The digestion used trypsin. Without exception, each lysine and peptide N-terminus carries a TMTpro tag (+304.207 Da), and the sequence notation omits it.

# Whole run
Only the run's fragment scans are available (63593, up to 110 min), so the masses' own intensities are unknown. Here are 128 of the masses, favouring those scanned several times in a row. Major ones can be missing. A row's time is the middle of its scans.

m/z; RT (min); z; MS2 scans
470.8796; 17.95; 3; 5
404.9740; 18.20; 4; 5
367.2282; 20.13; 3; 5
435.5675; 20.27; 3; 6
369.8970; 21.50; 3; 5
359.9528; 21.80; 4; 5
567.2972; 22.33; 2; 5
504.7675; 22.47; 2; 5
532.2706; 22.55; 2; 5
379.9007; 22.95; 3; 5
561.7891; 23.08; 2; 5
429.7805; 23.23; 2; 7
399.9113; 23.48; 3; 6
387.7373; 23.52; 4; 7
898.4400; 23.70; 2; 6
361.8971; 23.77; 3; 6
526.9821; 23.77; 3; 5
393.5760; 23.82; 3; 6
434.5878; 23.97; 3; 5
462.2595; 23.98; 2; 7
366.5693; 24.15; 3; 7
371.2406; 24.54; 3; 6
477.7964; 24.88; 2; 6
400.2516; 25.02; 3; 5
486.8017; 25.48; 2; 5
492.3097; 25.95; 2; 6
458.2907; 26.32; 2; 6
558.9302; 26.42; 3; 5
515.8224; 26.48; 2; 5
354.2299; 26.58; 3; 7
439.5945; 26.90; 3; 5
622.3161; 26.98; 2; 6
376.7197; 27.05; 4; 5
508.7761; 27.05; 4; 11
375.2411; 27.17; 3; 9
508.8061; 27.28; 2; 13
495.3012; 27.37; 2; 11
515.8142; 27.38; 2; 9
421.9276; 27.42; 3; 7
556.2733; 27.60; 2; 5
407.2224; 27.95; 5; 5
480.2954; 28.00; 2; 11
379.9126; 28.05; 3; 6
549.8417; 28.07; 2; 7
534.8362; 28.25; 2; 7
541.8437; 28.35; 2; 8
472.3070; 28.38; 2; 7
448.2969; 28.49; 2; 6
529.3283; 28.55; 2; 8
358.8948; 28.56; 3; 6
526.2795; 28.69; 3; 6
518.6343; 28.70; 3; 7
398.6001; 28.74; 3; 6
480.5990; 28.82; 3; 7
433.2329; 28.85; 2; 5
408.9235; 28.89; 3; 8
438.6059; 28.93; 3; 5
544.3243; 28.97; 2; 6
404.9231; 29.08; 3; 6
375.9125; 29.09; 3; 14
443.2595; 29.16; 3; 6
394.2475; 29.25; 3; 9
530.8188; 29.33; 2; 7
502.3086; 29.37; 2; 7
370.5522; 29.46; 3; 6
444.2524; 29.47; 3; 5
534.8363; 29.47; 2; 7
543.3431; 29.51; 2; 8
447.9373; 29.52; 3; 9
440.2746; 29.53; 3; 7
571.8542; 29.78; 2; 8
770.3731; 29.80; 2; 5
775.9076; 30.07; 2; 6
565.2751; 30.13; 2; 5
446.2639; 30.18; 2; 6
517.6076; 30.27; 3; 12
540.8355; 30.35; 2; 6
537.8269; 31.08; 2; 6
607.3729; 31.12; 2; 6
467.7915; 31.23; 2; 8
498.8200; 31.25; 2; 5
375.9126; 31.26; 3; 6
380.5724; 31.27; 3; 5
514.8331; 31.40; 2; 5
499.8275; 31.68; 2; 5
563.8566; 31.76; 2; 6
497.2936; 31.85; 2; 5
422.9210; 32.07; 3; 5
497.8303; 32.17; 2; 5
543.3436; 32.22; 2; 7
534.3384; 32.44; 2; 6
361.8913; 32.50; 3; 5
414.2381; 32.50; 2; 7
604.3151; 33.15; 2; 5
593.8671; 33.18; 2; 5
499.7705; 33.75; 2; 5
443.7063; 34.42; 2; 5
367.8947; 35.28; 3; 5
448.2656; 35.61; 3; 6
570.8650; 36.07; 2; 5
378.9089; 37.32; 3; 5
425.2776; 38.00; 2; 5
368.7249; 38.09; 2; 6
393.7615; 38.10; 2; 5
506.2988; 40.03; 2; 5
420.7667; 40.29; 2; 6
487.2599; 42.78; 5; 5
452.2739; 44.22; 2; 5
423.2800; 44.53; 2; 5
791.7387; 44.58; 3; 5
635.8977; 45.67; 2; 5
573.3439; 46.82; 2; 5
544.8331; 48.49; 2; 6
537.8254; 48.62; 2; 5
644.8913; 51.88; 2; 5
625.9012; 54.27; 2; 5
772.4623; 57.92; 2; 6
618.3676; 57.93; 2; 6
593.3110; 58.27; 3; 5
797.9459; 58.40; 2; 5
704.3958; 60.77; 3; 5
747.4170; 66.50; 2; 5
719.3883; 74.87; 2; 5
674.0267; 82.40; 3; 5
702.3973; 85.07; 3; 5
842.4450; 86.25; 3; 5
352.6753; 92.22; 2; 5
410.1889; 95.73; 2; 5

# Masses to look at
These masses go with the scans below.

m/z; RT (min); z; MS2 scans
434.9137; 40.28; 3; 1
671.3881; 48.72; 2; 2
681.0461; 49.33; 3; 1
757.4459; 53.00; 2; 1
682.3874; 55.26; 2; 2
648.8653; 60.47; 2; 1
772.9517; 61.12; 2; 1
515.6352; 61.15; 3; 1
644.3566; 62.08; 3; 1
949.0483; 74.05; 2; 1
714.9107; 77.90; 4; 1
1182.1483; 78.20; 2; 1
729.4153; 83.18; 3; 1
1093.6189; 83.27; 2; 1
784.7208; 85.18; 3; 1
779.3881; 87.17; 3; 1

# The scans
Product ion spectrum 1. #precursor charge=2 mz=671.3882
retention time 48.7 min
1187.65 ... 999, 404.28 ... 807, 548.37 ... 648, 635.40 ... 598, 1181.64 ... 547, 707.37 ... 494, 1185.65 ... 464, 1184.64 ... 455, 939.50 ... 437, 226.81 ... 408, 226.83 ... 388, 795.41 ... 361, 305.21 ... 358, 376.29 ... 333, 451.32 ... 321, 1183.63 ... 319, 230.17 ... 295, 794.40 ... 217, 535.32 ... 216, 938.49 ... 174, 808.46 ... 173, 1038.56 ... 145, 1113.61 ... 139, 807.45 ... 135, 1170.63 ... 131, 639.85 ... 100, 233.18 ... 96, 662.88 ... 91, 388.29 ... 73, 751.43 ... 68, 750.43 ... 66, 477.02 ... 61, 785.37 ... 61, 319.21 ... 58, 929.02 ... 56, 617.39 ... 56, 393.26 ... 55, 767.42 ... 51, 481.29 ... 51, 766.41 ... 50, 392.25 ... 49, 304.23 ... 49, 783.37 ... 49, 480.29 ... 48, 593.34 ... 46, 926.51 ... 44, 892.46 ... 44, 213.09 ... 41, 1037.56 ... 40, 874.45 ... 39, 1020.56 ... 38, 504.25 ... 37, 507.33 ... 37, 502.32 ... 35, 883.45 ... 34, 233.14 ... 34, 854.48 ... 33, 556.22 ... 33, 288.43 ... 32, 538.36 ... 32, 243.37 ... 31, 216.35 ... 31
Top hit: VMGDSPK (0.99)
Assigned peaks: 451.32 -> y1; 548.37 -> y2; 635.40 -> y3; 750.43 -> y4; 807.45 -> y5; 938.49 -> y6; 404.28 -> b1; 535.32 -> b2; 707.37 -> b4; 794.40 -> b5; 617.39 -> y3-H2O; 376.29 -> a1; 507.33 -> a2; 766.41 -> a5; 305.21 -> tag ion

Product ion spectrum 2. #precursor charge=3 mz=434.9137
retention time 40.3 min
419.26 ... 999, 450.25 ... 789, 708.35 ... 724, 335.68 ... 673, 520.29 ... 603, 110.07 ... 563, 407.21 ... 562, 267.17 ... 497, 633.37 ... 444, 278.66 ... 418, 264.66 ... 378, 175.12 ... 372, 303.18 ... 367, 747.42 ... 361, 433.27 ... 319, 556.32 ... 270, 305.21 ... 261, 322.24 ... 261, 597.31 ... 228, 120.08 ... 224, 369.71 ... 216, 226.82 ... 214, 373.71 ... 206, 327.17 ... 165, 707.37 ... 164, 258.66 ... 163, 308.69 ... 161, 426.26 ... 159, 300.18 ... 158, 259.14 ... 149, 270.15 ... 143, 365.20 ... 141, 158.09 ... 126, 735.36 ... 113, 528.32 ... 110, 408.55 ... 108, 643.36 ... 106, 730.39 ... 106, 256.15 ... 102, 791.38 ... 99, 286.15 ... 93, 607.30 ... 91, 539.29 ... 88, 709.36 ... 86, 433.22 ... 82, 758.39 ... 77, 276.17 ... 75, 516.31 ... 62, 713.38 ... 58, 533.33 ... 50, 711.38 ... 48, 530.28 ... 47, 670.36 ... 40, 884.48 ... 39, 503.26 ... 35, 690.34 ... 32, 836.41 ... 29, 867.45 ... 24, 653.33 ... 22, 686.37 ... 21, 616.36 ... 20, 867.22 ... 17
Top hit: NHNLIMTR (0.99)
Assigned peaks: 175.12 -> y1; 276.17 -> y2; 407.21 -> y3; 520.29 -> y4; 633.37 -> y5; 747.42 -> y6; 884.48 -> y7; 419.26 -> b1; 556.32 -> b2; 278.66 -> b2 2+; 670.36 -> b3; 335.68 -> b3 2+; 158.09 -> y1-NH3; 259.14 -> y2-NH3; 503.26 -> y4-NH3; 730.39 -> y6-NH3; 867.45 -> y7-NH3; 539.29 -> b2-NH3; 270.15 -> b2-NH3 2+; 653.33 -> b3-NH3; 327.17 -> b3-NH3 2+; 528.32 -> a2; 110.07 -> imm(H); 305.21 -> tag ion

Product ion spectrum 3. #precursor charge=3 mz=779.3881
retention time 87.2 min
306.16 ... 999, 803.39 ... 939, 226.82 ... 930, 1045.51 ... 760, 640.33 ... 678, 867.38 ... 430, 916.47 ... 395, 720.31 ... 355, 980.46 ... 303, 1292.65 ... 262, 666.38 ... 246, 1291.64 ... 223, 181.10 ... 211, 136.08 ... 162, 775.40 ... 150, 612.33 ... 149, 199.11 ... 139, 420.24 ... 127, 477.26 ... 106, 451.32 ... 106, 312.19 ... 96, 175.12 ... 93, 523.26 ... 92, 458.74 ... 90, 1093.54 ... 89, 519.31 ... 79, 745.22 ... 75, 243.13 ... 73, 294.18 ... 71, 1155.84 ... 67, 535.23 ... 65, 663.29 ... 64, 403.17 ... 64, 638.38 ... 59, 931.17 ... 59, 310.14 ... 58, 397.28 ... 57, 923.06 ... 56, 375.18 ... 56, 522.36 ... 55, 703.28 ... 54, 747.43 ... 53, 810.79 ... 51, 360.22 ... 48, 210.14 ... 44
Top hit: DGYYLEPTILFGQNN[Deamidated]MR (0.70) / DGYYLEPTILFGQN[Deamidated]NMR (0.25)
Positional isomers that this scan does not fully resolve.
Assigned peaks (top candidate): 175.12 -> y1; 306.16 -> y2; 535.23 -> y4; 663.29 -> y5; 720.31 -> y6; 867.38 -> y7; 980.46 -> y8; 1093.54 -> y9; 1291.64 -> y11; 420.24 -> b1; 477.26 -> b2; 640.33 -> b3; 803.39 -> b4; 916.47 -> b5; 1045.51 -> b6; 403.17 -> y3-H2O; 703.28 -> y6-NH3; 612.33 -> a3; 775.40 -> a4; 181.10 -> internal PT-H2O; 199.11 -> internal PT; 243.13 -> internal LE; 294.18 -> internal PTI-H2O; 312.19 -> internal PTI; 136.08 -> imm(Y); 1292.65 -> y11 M+1

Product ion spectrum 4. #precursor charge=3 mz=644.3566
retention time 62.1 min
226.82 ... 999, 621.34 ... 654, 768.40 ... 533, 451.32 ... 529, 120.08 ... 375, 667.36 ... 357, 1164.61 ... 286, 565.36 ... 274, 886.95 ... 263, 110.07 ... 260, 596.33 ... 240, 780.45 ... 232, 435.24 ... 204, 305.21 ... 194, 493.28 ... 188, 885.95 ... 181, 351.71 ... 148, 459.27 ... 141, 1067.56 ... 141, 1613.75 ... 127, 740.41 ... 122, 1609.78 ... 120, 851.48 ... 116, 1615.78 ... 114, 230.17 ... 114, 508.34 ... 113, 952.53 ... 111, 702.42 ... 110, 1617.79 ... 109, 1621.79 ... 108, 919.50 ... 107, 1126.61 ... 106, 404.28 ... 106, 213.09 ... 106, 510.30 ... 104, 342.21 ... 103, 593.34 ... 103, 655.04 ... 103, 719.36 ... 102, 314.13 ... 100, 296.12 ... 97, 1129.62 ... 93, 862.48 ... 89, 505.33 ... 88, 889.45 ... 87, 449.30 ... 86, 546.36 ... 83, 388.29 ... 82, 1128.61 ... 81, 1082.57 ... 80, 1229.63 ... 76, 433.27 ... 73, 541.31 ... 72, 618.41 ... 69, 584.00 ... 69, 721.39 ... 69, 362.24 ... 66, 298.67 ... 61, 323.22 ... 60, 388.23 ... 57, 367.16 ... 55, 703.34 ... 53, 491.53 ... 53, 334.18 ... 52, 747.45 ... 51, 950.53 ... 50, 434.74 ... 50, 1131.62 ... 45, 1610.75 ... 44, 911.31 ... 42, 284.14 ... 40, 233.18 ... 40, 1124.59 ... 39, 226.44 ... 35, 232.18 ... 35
Top hit: VTIEDGYFHNK (0.99)
Assigned peaks: 451.32 -> y1; 565.36 -> y2; 702.42 -> y3; 351.71 -> y3 2+; 404.28 -> b1; 505.33 -> b2; 618.41 -> b3; 862.48 -> b5; 919.50 -> b6; 1082.57 -> b7; 1229.63 -> b8; 110.07 -> imm(H); 120.08 -> imm(F); 305.21 -> tag ion

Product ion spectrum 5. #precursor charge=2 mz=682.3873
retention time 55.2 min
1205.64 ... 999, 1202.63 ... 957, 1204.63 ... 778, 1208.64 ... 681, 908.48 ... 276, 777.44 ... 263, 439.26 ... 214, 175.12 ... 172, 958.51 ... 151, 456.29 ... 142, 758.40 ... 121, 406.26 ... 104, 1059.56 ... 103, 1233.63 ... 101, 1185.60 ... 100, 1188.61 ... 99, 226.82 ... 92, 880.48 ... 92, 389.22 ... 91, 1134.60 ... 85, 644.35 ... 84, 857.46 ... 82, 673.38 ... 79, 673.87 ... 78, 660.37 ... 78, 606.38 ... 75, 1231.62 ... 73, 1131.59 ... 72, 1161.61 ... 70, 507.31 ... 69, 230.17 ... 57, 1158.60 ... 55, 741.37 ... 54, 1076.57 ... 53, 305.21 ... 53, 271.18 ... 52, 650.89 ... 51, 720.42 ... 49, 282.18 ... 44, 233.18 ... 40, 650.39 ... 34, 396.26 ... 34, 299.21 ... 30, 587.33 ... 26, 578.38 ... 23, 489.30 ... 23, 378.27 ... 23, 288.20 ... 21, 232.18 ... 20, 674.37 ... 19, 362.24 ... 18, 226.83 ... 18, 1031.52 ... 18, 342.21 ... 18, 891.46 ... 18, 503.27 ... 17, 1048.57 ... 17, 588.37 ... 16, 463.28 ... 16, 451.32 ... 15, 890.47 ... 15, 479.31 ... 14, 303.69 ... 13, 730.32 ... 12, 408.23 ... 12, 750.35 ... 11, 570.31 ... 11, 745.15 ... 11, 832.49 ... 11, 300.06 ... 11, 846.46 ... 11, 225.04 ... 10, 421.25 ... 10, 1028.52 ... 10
Top hit: TTVNGMPALR (0.99)
Assigned peaks: 175.12 -> y1; 288.20 -> y2; 456.29 -> y4; 587.33 -> y5; 644.35 -> y6; 758.40 -> y7; 857.46 -> y8; 958.51 -> y9; 406.26 -> b1; 507.31 -> b2; 606.38 -> b3; 720.42 -> b4; 777.44 -> b5; 908.48 -> b6; 1076.57 -> b8; 271.18 -> y2-NH3; 342.21 -> y3-NH3; 439.26 -> y4-NH3; 570.31 -> y5-NH3; 741.37 -> y7-NH3; 489.30 -> b2-H2O; 588.37 -> b3-H2O; 890.47 -> b6-H2O; 891.46 -> b6-NH3; 378.27 -> a1; 479.31 -> a2; 578.38 -> a3; 880.48 -> a6; 1048.57 -> a8; 673.38 -> parent-H2O 2+; 673.87 -> parent-NH3 2+; 282.18 -> internal PAL; 305.21 -> tag ion

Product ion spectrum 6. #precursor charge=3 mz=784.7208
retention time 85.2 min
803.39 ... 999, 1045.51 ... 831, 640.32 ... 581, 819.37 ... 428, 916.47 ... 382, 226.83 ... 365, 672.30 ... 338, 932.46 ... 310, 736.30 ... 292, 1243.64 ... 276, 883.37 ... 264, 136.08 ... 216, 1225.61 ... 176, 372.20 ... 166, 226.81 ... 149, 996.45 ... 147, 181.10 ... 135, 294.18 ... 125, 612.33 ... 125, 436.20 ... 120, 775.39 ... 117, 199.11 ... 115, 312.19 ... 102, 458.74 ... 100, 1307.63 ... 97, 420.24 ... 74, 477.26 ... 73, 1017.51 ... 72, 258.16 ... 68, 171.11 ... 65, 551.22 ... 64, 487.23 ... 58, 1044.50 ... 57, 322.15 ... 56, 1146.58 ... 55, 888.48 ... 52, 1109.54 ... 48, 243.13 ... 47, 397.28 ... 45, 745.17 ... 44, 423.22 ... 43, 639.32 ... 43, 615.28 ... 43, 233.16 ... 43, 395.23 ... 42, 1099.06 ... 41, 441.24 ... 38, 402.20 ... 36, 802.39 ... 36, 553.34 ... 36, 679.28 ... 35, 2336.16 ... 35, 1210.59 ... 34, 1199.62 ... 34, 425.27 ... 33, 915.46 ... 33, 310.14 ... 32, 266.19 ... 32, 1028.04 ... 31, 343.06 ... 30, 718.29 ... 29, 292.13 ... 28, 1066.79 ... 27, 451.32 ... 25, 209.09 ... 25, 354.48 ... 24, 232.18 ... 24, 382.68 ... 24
Top hit: DGYYLEPTILFGQN[Deamidated]NM[Oxidation]R (0.98)
Assigned peaks: 322.15 -> y2; 436.20 -> y3; 551.22 -> y4; 679.28 -> y5; 736.30 -> y6; 883.37 -> y7; 996.45 -> y8; 1109.54 -> y9; 1210.59 -> y10; 1307.63 -> y11; 775.39 -> y13 2+; 420.24 -> b1; 477.26 -> b2; 640.32 -> b3; 803.39 -> b4; 916.47 -> b5; 1045.51 -> b6; 258.16 -> y2-CH4SO; 372.20 -> y3-CH4SO; 487.23 -> y4-CH4SO; 615.28 -> y5-CH4SO; 672.30 -> y6-CH4SO; 819.37 -> y7-CH4SO; 932.46 -> y8-CH4SO; 1146.58 -> y10-CH4SO; 1243.64 -> y11-CH4SO; 1225.61 -> b8-H2O; 612.33 -> a3; 888.48 -> a5; 1017.51 -> a6; 171.11 -> internal PT-CO; 181.10 -> internal PT-H2O; 199.11 -> internal PT; 243.13 -> internal LE; 294.18 -> internal PTI-H2O; 312.19 -> internal PTI; 425.27 -> internal PTIL; 136.08 -> imm(Y)

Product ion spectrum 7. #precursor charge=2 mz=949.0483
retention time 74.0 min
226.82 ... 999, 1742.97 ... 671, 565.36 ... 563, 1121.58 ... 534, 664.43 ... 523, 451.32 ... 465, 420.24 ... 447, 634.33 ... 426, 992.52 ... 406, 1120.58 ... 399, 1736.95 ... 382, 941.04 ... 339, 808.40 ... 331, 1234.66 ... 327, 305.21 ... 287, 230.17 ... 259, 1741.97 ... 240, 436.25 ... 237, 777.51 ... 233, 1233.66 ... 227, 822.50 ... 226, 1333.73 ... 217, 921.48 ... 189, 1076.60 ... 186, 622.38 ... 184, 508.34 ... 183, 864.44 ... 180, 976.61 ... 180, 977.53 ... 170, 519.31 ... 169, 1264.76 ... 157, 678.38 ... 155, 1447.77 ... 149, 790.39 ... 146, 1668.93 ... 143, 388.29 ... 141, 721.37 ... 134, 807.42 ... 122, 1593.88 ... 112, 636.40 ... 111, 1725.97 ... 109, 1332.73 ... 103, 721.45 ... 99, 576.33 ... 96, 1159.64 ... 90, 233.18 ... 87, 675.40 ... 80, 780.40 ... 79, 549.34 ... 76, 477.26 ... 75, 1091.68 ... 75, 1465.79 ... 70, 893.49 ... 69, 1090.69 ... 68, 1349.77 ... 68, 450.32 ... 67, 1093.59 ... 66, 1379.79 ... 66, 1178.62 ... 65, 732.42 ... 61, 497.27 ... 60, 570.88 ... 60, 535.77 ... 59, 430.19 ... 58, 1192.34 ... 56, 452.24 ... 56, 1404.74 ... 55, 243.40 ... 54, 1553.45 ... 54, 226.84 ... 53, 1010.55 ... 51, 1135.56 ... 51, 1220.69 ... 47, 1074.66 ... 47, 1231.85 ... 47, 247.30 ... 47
Top hit: DVDSSIAQIVNK (0.99)
Assigned peaks: 451.32 -> y1; 565.36 -> y2; 664.43 -> y3; 777.51 -> y4; 976.61 -> y6; 420.24 -> b1; 519.31 -> b2; 634.33 -> b3; 721.37 -> b4; 808.40 -> b5; 921.48 -> b6; 992.52 -> b7; 1120.58 -> b8; 1233.66 -> b9; 1332.73 -> b10; 790.39 -> b5-H2O; 780.40 -> a5; 893.49 -> a6; 305.21 -> tag ion; 1121.58 -> b8 M+1; 1234.66 -> b9 M+1

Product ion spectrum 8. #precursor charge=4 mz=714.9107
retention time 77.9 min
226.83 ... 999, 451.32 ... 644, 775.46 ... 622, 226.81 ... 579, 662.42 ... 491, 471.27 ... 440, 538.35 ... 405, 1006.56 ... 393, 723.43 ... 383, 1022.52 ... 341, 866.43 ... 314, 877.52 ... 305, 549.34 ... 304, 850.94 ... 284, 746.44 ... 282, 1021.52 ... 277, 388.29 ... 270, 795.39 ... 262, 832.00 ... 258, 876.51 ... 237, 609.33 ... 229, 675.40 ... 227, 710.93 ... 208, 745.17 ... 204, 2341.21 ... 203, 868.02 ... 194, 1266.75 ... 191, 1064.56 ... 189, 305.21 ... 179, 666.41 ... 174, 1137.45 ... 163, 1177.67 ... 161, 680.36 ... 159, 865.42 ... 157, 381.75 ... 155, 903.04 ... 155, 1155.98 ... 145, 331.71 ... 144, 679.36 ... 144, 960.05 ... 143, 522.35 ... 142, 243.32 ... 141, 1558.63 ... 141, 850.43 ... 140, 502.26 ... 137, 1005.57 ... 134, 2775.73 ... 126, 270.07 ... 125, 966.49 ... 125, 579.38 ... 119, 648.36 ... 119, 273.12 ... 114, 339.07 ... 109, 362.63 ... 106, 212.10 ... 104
Top hit: QLEALEKEIAANSQGQSK (0.99)
Assigned peaks: 451.32 -> y1; 538.35 -> y2; 666.41 -> y3; 723.43 -> y4; 675.40 -> b3; 746.44 -> b4; 710.93 -> b7 2+; 775.46 -> b8 2+; 832.00 -> b9 2+; 903.04 -> b11 2+; 960.05 -> b12 2+; 273.12 -> internal ANS; 305.21 -> tag ion

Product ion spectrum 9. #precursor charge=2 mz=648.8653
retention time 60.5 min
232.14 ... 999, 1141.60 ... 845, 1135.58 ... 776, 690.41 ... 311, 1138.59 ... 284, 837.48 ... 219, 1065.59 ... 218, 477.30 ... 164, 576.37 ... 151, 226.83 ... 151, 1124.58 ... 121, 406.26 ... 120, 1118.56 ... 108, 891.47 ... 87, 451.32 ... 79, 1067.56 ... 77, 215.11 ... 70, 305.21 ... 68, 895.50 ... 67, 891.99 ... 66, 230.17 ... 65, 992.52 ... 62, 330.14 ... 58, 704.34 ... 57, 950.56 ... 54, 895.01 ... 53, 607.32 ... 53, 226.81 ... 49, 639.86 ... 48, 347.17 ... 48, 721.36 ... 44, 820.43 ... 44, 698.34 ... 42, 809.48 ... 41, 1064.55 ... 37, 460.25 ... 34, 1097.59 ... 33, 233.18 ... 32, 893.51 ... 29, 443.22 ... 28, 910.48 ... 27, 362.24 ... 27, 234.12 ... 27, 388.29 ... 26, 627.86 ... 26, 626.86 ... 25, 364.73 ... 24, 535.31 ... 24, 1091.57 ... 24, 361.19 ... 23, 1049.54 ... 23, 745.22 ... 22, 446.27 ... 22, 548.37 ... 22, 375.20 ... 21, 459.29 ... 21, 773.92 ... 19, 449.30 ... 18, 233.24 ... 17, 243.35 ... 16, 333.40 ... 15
Top hit: TAVNFIDGR (0.99)
Assigned peaks: 232.14 -> y2; 347.17 -> y3; 460.25 -> y4; 607.32 -> y5; 721.36 -> y6; 361.19 -> y6 2+; 820.43 -> y7; 891.47 -> y8; 406.26 -> b1; 477.30 -> b2; 576.37 -> b3; 690.41 -> b4; 837.48 -> b5; 950.56 -> b6; 1065.59 -> b7; 215.11 -> y2-NH3; 330.14 -> y3-NH3; 443.22 -> y4-NH3; 704.34 -> y6-NH3; 459.29 -> b2-H2O; 449.30 -> a2; 548.37 -> a3; 809.48 -> a5; 639.86 -> parent-H2O 2+; 375.20 -> internal NFI; 305.21 -> tag ion

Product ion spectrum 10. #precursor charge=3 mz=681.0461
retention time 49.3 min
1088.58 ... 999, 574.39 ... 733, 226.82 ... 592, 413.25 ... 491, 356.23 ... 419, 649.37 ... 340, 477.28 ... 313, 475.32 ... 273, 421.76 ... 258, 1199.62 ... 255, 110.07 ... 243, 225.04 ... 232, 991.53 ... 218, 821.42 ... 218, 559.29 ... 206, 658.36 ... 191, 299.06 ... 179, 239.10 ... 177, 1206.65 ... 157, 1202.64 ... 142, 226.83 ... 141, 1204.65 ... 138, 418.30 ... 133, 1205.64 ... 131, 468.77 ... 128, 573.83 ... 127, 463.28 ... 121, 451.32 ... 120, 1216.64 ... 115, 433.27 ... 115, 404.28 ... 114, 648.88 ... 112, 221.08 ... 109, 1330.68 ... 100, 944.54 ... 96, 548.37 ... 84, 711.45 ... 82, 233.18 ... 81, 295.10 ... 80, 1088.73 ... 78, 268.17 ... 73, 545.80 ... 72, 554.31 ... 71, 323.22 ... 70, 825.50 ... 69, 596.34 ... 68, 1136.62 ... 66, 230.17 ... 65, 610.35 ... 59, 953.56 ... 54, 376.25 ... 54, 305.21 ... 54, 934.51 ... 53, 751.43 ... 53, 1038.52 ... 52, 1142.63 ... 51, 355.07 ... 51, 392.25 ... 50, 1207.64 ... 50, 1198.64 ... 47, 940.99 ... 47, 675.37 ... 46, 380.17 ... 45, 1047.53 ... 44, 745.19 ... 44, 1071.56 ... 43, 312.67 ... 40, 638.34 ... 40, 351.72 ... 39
Top hit: VAVHNQPGLYVGQQAR (0.99)
Assigned peaks: 559.29 -> y5; 658.36 -> y6; 821.42 -> y7; 934.51 -> y8; 991.53 -> y9; 1088.58 -> y10; 1216.64 -> y11; 1330.68 -> y12; 404.28 -> b1; 475.32 -> b2; 574.39 -> b3; 711.45 -> b4; 356.23 -> b4 2+; 825.50 -> b5; 413.25 -> b5 2+; 953.56 -> b6; 477.28 -> b6 2+; 554.31 -> b8 2+; 1071.56 -> y10-NH3; 1199.62 -> y11-NH3; 468.77 -> b6-NH3 2+; 545.80 -> b8-NH3 2+; 675.37 -> parent-NH3 3+; 268.17 -> internal PGL; 380.17 -> internal HNQ; 110.07 -> imm(H); 305.21 -> tag ion

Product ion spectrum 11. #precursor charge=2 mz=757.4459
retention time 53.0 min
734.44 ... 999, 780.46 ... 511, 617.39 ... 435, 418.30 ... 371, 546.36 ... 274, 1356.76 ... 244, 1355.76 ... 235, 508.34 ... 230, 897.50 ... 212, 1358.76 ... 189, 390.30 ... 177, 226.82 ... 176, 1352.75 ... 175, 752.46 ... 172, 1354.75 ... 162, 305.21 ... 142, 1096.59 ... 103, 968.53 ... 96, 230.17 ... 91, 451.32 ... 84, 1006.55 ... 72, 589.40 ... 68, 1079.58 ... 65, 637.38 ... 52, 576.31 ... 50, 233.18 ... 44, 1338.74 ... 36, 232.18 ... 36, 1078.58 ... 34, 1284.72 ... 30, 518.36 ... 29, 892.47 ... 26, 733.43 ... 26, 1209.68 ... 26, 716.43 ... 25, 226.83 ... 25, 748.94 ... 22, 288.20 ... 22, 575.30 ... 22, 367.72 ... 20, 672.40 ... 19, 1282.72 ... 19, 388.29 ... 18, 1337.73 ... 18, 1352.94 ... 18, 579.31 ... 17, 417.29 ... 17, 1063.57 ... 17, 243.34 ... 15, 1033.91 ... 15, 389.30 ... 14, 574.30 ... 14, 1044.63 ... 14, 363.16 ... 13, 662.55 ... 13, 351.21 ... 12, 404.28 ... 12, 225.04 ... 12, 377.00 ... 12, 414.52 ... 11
Top hit: IQAYPEGK (0.90)
Assigned peaks: 451.32 -> y1; 508.34 -> y2; 637.38 -> y3; 734.44 -> y4; 367.72 -> y4 2+; 897.50 -> y5; 968.53 -> y6; 1096.59 -> y7; 418.30 -> b1; 546.36 -> b2; 617.39 -> b3; 780.46 -> b4; 1006.55 -> b6; 1063.57 -> b7; 716.43 -> y4-H2O; 1078.58 -> y7-H2O; 1079.58 -> y7-NH3; 390.30 -> a1; 518.36 -> a2; 589.40 -> a3; 752.46 -> a4; 363.16 -> internal QAY; 305.21 -> tag ion

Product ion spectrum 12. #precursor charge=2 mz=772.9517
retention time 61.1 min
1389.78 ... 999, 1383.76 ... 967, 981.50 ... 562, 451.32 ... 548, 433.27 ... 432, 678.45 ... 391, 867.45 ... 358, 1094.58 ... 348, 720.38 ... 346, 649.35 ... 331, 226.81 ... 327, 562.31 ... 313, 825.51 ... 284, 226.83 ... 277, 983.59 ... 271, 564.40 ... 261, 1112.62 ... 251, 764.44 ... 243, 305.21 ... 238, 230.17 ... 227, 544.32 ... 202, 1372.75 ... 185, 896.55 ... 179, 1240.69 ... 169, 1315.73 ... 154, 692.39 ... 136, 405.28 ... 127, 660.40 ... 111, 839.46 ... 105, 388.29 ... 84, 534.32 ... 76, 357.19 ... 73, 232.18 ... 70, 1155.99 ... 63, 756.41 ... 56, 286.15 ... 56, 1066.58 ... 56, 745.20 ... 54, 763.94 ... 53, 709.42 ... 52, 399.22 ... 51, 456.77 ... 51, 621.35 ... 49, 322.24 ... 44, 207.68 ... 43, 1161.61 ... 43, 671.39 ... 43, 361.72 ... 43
Top hit: QESAFNLK (0.99)
Assigned peaks: 451.32 -> y1; 564.40 -> y2; 678.45 -> y3; 825.51 -> y4; 896.55 -> y5; 983.59 -> y6; 1112.62 -> y7; 433.27 -> b1; 562.31 -> b2; 649.35 -> b3; 720.38 -> b4; 867.45 -> b5; 981.50 -> b6; 1094.58 -> b7; 405.28 -> a1; 534.32 -> a2; 621.35 -> a3; 692.39 -> a4; 839.46 -> a5; 1066.58 -> a7; 763.94 -> parent-H2O 2+; 764.44 -> parent-NH3 2+; 305.21 -> tag ion

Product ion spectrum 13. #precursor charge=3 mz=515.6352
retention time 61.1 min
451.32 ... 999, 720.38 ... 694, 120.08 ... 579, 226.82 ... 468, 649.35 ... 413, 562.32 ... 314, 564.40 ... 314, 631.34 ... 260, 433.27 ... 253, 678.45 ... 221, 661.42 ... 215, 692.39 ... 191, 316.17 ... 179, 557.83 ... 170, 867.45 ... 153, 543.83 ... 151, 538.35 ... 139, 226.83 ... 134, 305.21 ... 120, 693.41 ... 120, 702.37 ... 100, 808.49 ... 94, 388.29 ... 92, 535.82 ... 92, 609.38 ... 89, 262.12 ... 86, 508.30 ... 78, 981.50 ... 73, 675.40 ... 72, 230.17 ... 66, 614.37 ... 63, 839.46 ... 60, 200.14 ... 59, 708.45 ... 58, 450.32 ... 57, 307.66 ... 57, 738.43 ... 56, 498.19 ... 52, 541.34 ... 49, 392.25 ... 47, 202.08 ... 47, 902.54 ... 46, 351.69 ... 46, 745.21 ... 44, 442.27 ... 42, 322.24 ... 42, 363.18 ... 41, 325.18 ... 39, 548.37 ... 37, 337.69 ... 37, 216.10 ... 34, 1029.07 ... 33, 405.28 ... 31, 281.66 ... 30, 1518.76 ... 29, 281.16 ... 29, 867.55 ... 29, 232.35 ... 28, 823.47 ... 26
The same neutral mass as scan 12, at another charge and at about the same time. Recurring here: scan 12's b2, b3, b4, b5, b6, y1, y2 and y3.
Top hit: QESAFNLK (0.99)
Assigned peaks: 451.32 -> y1; 564.40 -> y2; 678.45 -> y3; 433.27 -> b1; 562.32 -> b2; 649.35 -> b3; 720.38 -> b4; 867.45 -> b5; 981.50 -> b6; 661.42 -> y3-NH3; 808.49 -> y4-NH3; 631.34 -> b3-H2O; 702.37 -> b4-H2O; 405.28 -> a1; 692.39 -> a4; 839.46 -> a5; 262.12 -> internal FN; 120.08 -> imm(F); 305.21 -> tag ion

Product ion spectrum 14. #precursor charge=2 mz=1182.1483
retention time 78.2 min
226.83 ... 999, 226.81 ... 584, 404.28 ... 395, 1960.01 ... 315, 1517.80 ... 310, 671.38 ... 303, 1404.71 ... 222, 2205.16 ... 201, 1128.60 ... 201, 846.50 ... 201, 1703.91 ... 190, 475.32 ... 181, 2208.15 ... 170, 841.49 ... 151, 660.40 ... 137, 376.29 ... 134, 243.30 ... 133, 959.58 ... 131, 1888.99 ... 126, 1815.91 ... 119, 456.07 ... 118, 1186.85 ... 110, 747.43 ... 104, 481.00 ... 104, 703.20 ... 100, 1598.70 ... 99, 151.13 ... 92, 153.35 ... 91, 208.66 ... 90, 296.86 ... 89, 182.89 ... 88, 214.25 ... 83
Top hit: VAGQSVIFEGTEGLPAQISR (0.90)
Assigned peaks: 671.38 -> y6; 841.49 -> y8; 1128.60 -> y11; 1404.71 -> y13; 1517.80 -> y14; 1703.91 -> y16; 1888.99 -> y18; 1960.01 -> y19; 404.28 -> b1; 475.32 -> b2; 660.40 -> b4; 747.43 -> b5; 846.50 -> b6; 959.58 -> b7; 376.29 -> a1

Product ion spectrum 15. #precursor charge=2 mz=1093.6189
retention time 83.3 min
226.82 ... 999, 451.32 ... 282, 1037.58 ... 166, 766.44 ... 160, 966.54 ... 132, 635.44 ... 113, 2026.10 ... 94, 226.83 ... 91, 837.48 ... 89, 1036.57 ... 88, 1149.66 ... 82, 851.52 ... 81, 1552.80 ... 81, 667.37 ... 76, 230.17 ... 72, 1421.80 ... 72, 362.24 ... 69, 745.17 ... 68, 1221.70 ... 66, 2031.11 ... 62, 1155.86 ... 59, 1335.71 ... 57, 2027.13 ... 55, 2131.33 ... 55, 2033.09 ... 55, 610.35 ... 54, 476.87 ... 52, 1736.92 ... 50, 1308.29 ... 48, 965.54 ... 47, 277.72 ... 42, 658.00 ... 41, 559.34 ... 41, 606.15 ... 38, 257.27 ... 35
Top hit: GTFGVAQAIADSEAIK (0.99)
Assigned peaks: 451.32 -> y1; 635.44 -> y3; 851.52 -> y5; 966.54 -> y6; 1037.58 -> y7; 1221.70 -> y9; 362.24 -> b1; 610.35 -> b3; 667.37 -> b4; 766.44 -> b5; 837.48 -> b6; 965.54 -> b7; 1036.57 -> b8; 1149.66 -> b9; 1335.71 -> b11

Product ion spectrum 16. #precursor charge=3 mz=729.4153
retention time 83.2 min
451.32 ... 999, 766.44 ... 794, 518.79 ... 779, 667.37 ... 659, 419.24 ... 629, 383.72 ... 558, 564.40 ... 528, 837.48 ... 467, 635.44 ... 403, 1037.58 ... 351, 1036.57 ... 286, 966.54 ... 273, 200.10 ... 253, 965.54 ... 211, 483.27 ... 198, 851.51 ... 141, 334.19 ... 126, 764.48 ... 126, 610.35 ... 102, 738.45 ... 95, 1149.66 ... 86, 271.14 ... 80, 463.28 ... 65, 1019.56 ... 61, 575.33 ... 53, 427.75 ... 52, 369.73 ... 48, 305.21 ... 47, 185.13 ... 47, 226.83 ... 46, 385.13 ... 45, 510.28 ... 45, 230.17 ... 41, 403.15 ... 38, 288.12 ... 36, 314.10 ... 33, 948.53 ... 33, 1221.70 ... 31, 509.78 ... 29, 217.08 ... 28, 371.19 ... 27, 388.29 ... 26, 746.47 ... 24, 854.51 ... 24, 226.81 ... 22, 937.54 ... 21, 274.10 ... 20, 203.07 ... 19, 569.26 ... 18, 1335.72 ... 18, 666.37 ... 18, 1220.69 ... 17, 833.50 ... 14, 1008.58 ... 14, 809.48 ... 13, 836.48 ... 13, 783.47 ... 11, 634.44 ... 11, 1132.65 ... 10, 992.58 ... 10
Same neutral mass as scan 15, at another charge and at about the same time. Recurring here: that scan's b9, b11, y1, y3, y5, y6, y7 and y9.
Top hit: GTFGVAQAIADSEAIK (0.99)
Assigned peaks: 451.32 -> y1; 564.40 -> y2; 635.44 -> y3; 764.48 -> y4; 851.51 -> y5; 966.54 -> y6; 1037.58 -> y7; 1221.70 -> y9; 463.28 -> b2; 610.35 -> b3; 667.37 -> b4; 766.44 -> b5; 837.48 -> b6; 965.54 -> b7; 1036.57 -> b8; 1149.66 -> b9; 1220.69 -> b10; 1335.72 -> b11; 746.47 -> y4-H2O; 833.50 -> y5-H2O; 666.37 -> y10-H2O 2+; 738.45 -> a5; 809.48 -> a6; 937.54 -> a7; 1008.58 -> a8; 185.13 -> internal AI; 200.10 -> internal AQ; 203.07 -> internal DS; 217.08 -> internal SE; 271.14 -> internal AQA; 274.10 -> internal ADS; 288.12 -> internal SEA; 371.19 -> internal AIAD; 403.15 -> internal ADSE; 305.21 -> tag ion

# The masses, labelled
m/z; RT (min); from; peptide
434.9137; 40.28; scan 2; NHNLIMTR
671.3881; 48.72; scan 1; VMGDSPK
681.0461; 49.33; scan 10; VAVHNQPGLYVGQQAR
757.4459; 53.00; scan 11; IQAYPEGK
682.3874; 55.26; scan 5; TTVNGMPALR
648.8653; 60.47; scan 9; TAVNFIDGR
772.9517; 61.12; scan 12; QESAFNLK
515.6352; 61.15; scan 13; QESAFNLK
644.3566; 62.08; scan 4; VTIEDGYFHNK
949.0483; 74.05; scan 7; DVDSSIAQIVNK
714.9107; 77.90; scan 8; QLEALEKEIAANSQGQSK
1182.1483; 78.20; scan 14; VAGQSVIFEGTEGLPAQISR
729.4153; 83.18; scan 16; GTFGVAQAIADSEAIK
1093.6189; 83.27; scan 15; GTFGVAQAIADSEAIK
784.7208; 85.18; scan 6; DGYYLEPTILFGQN[Deamidated]NM[Oxidation]R
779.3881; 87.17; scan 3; DGYYLEPTILFGQNN[Deamidated]MR (site uncertain)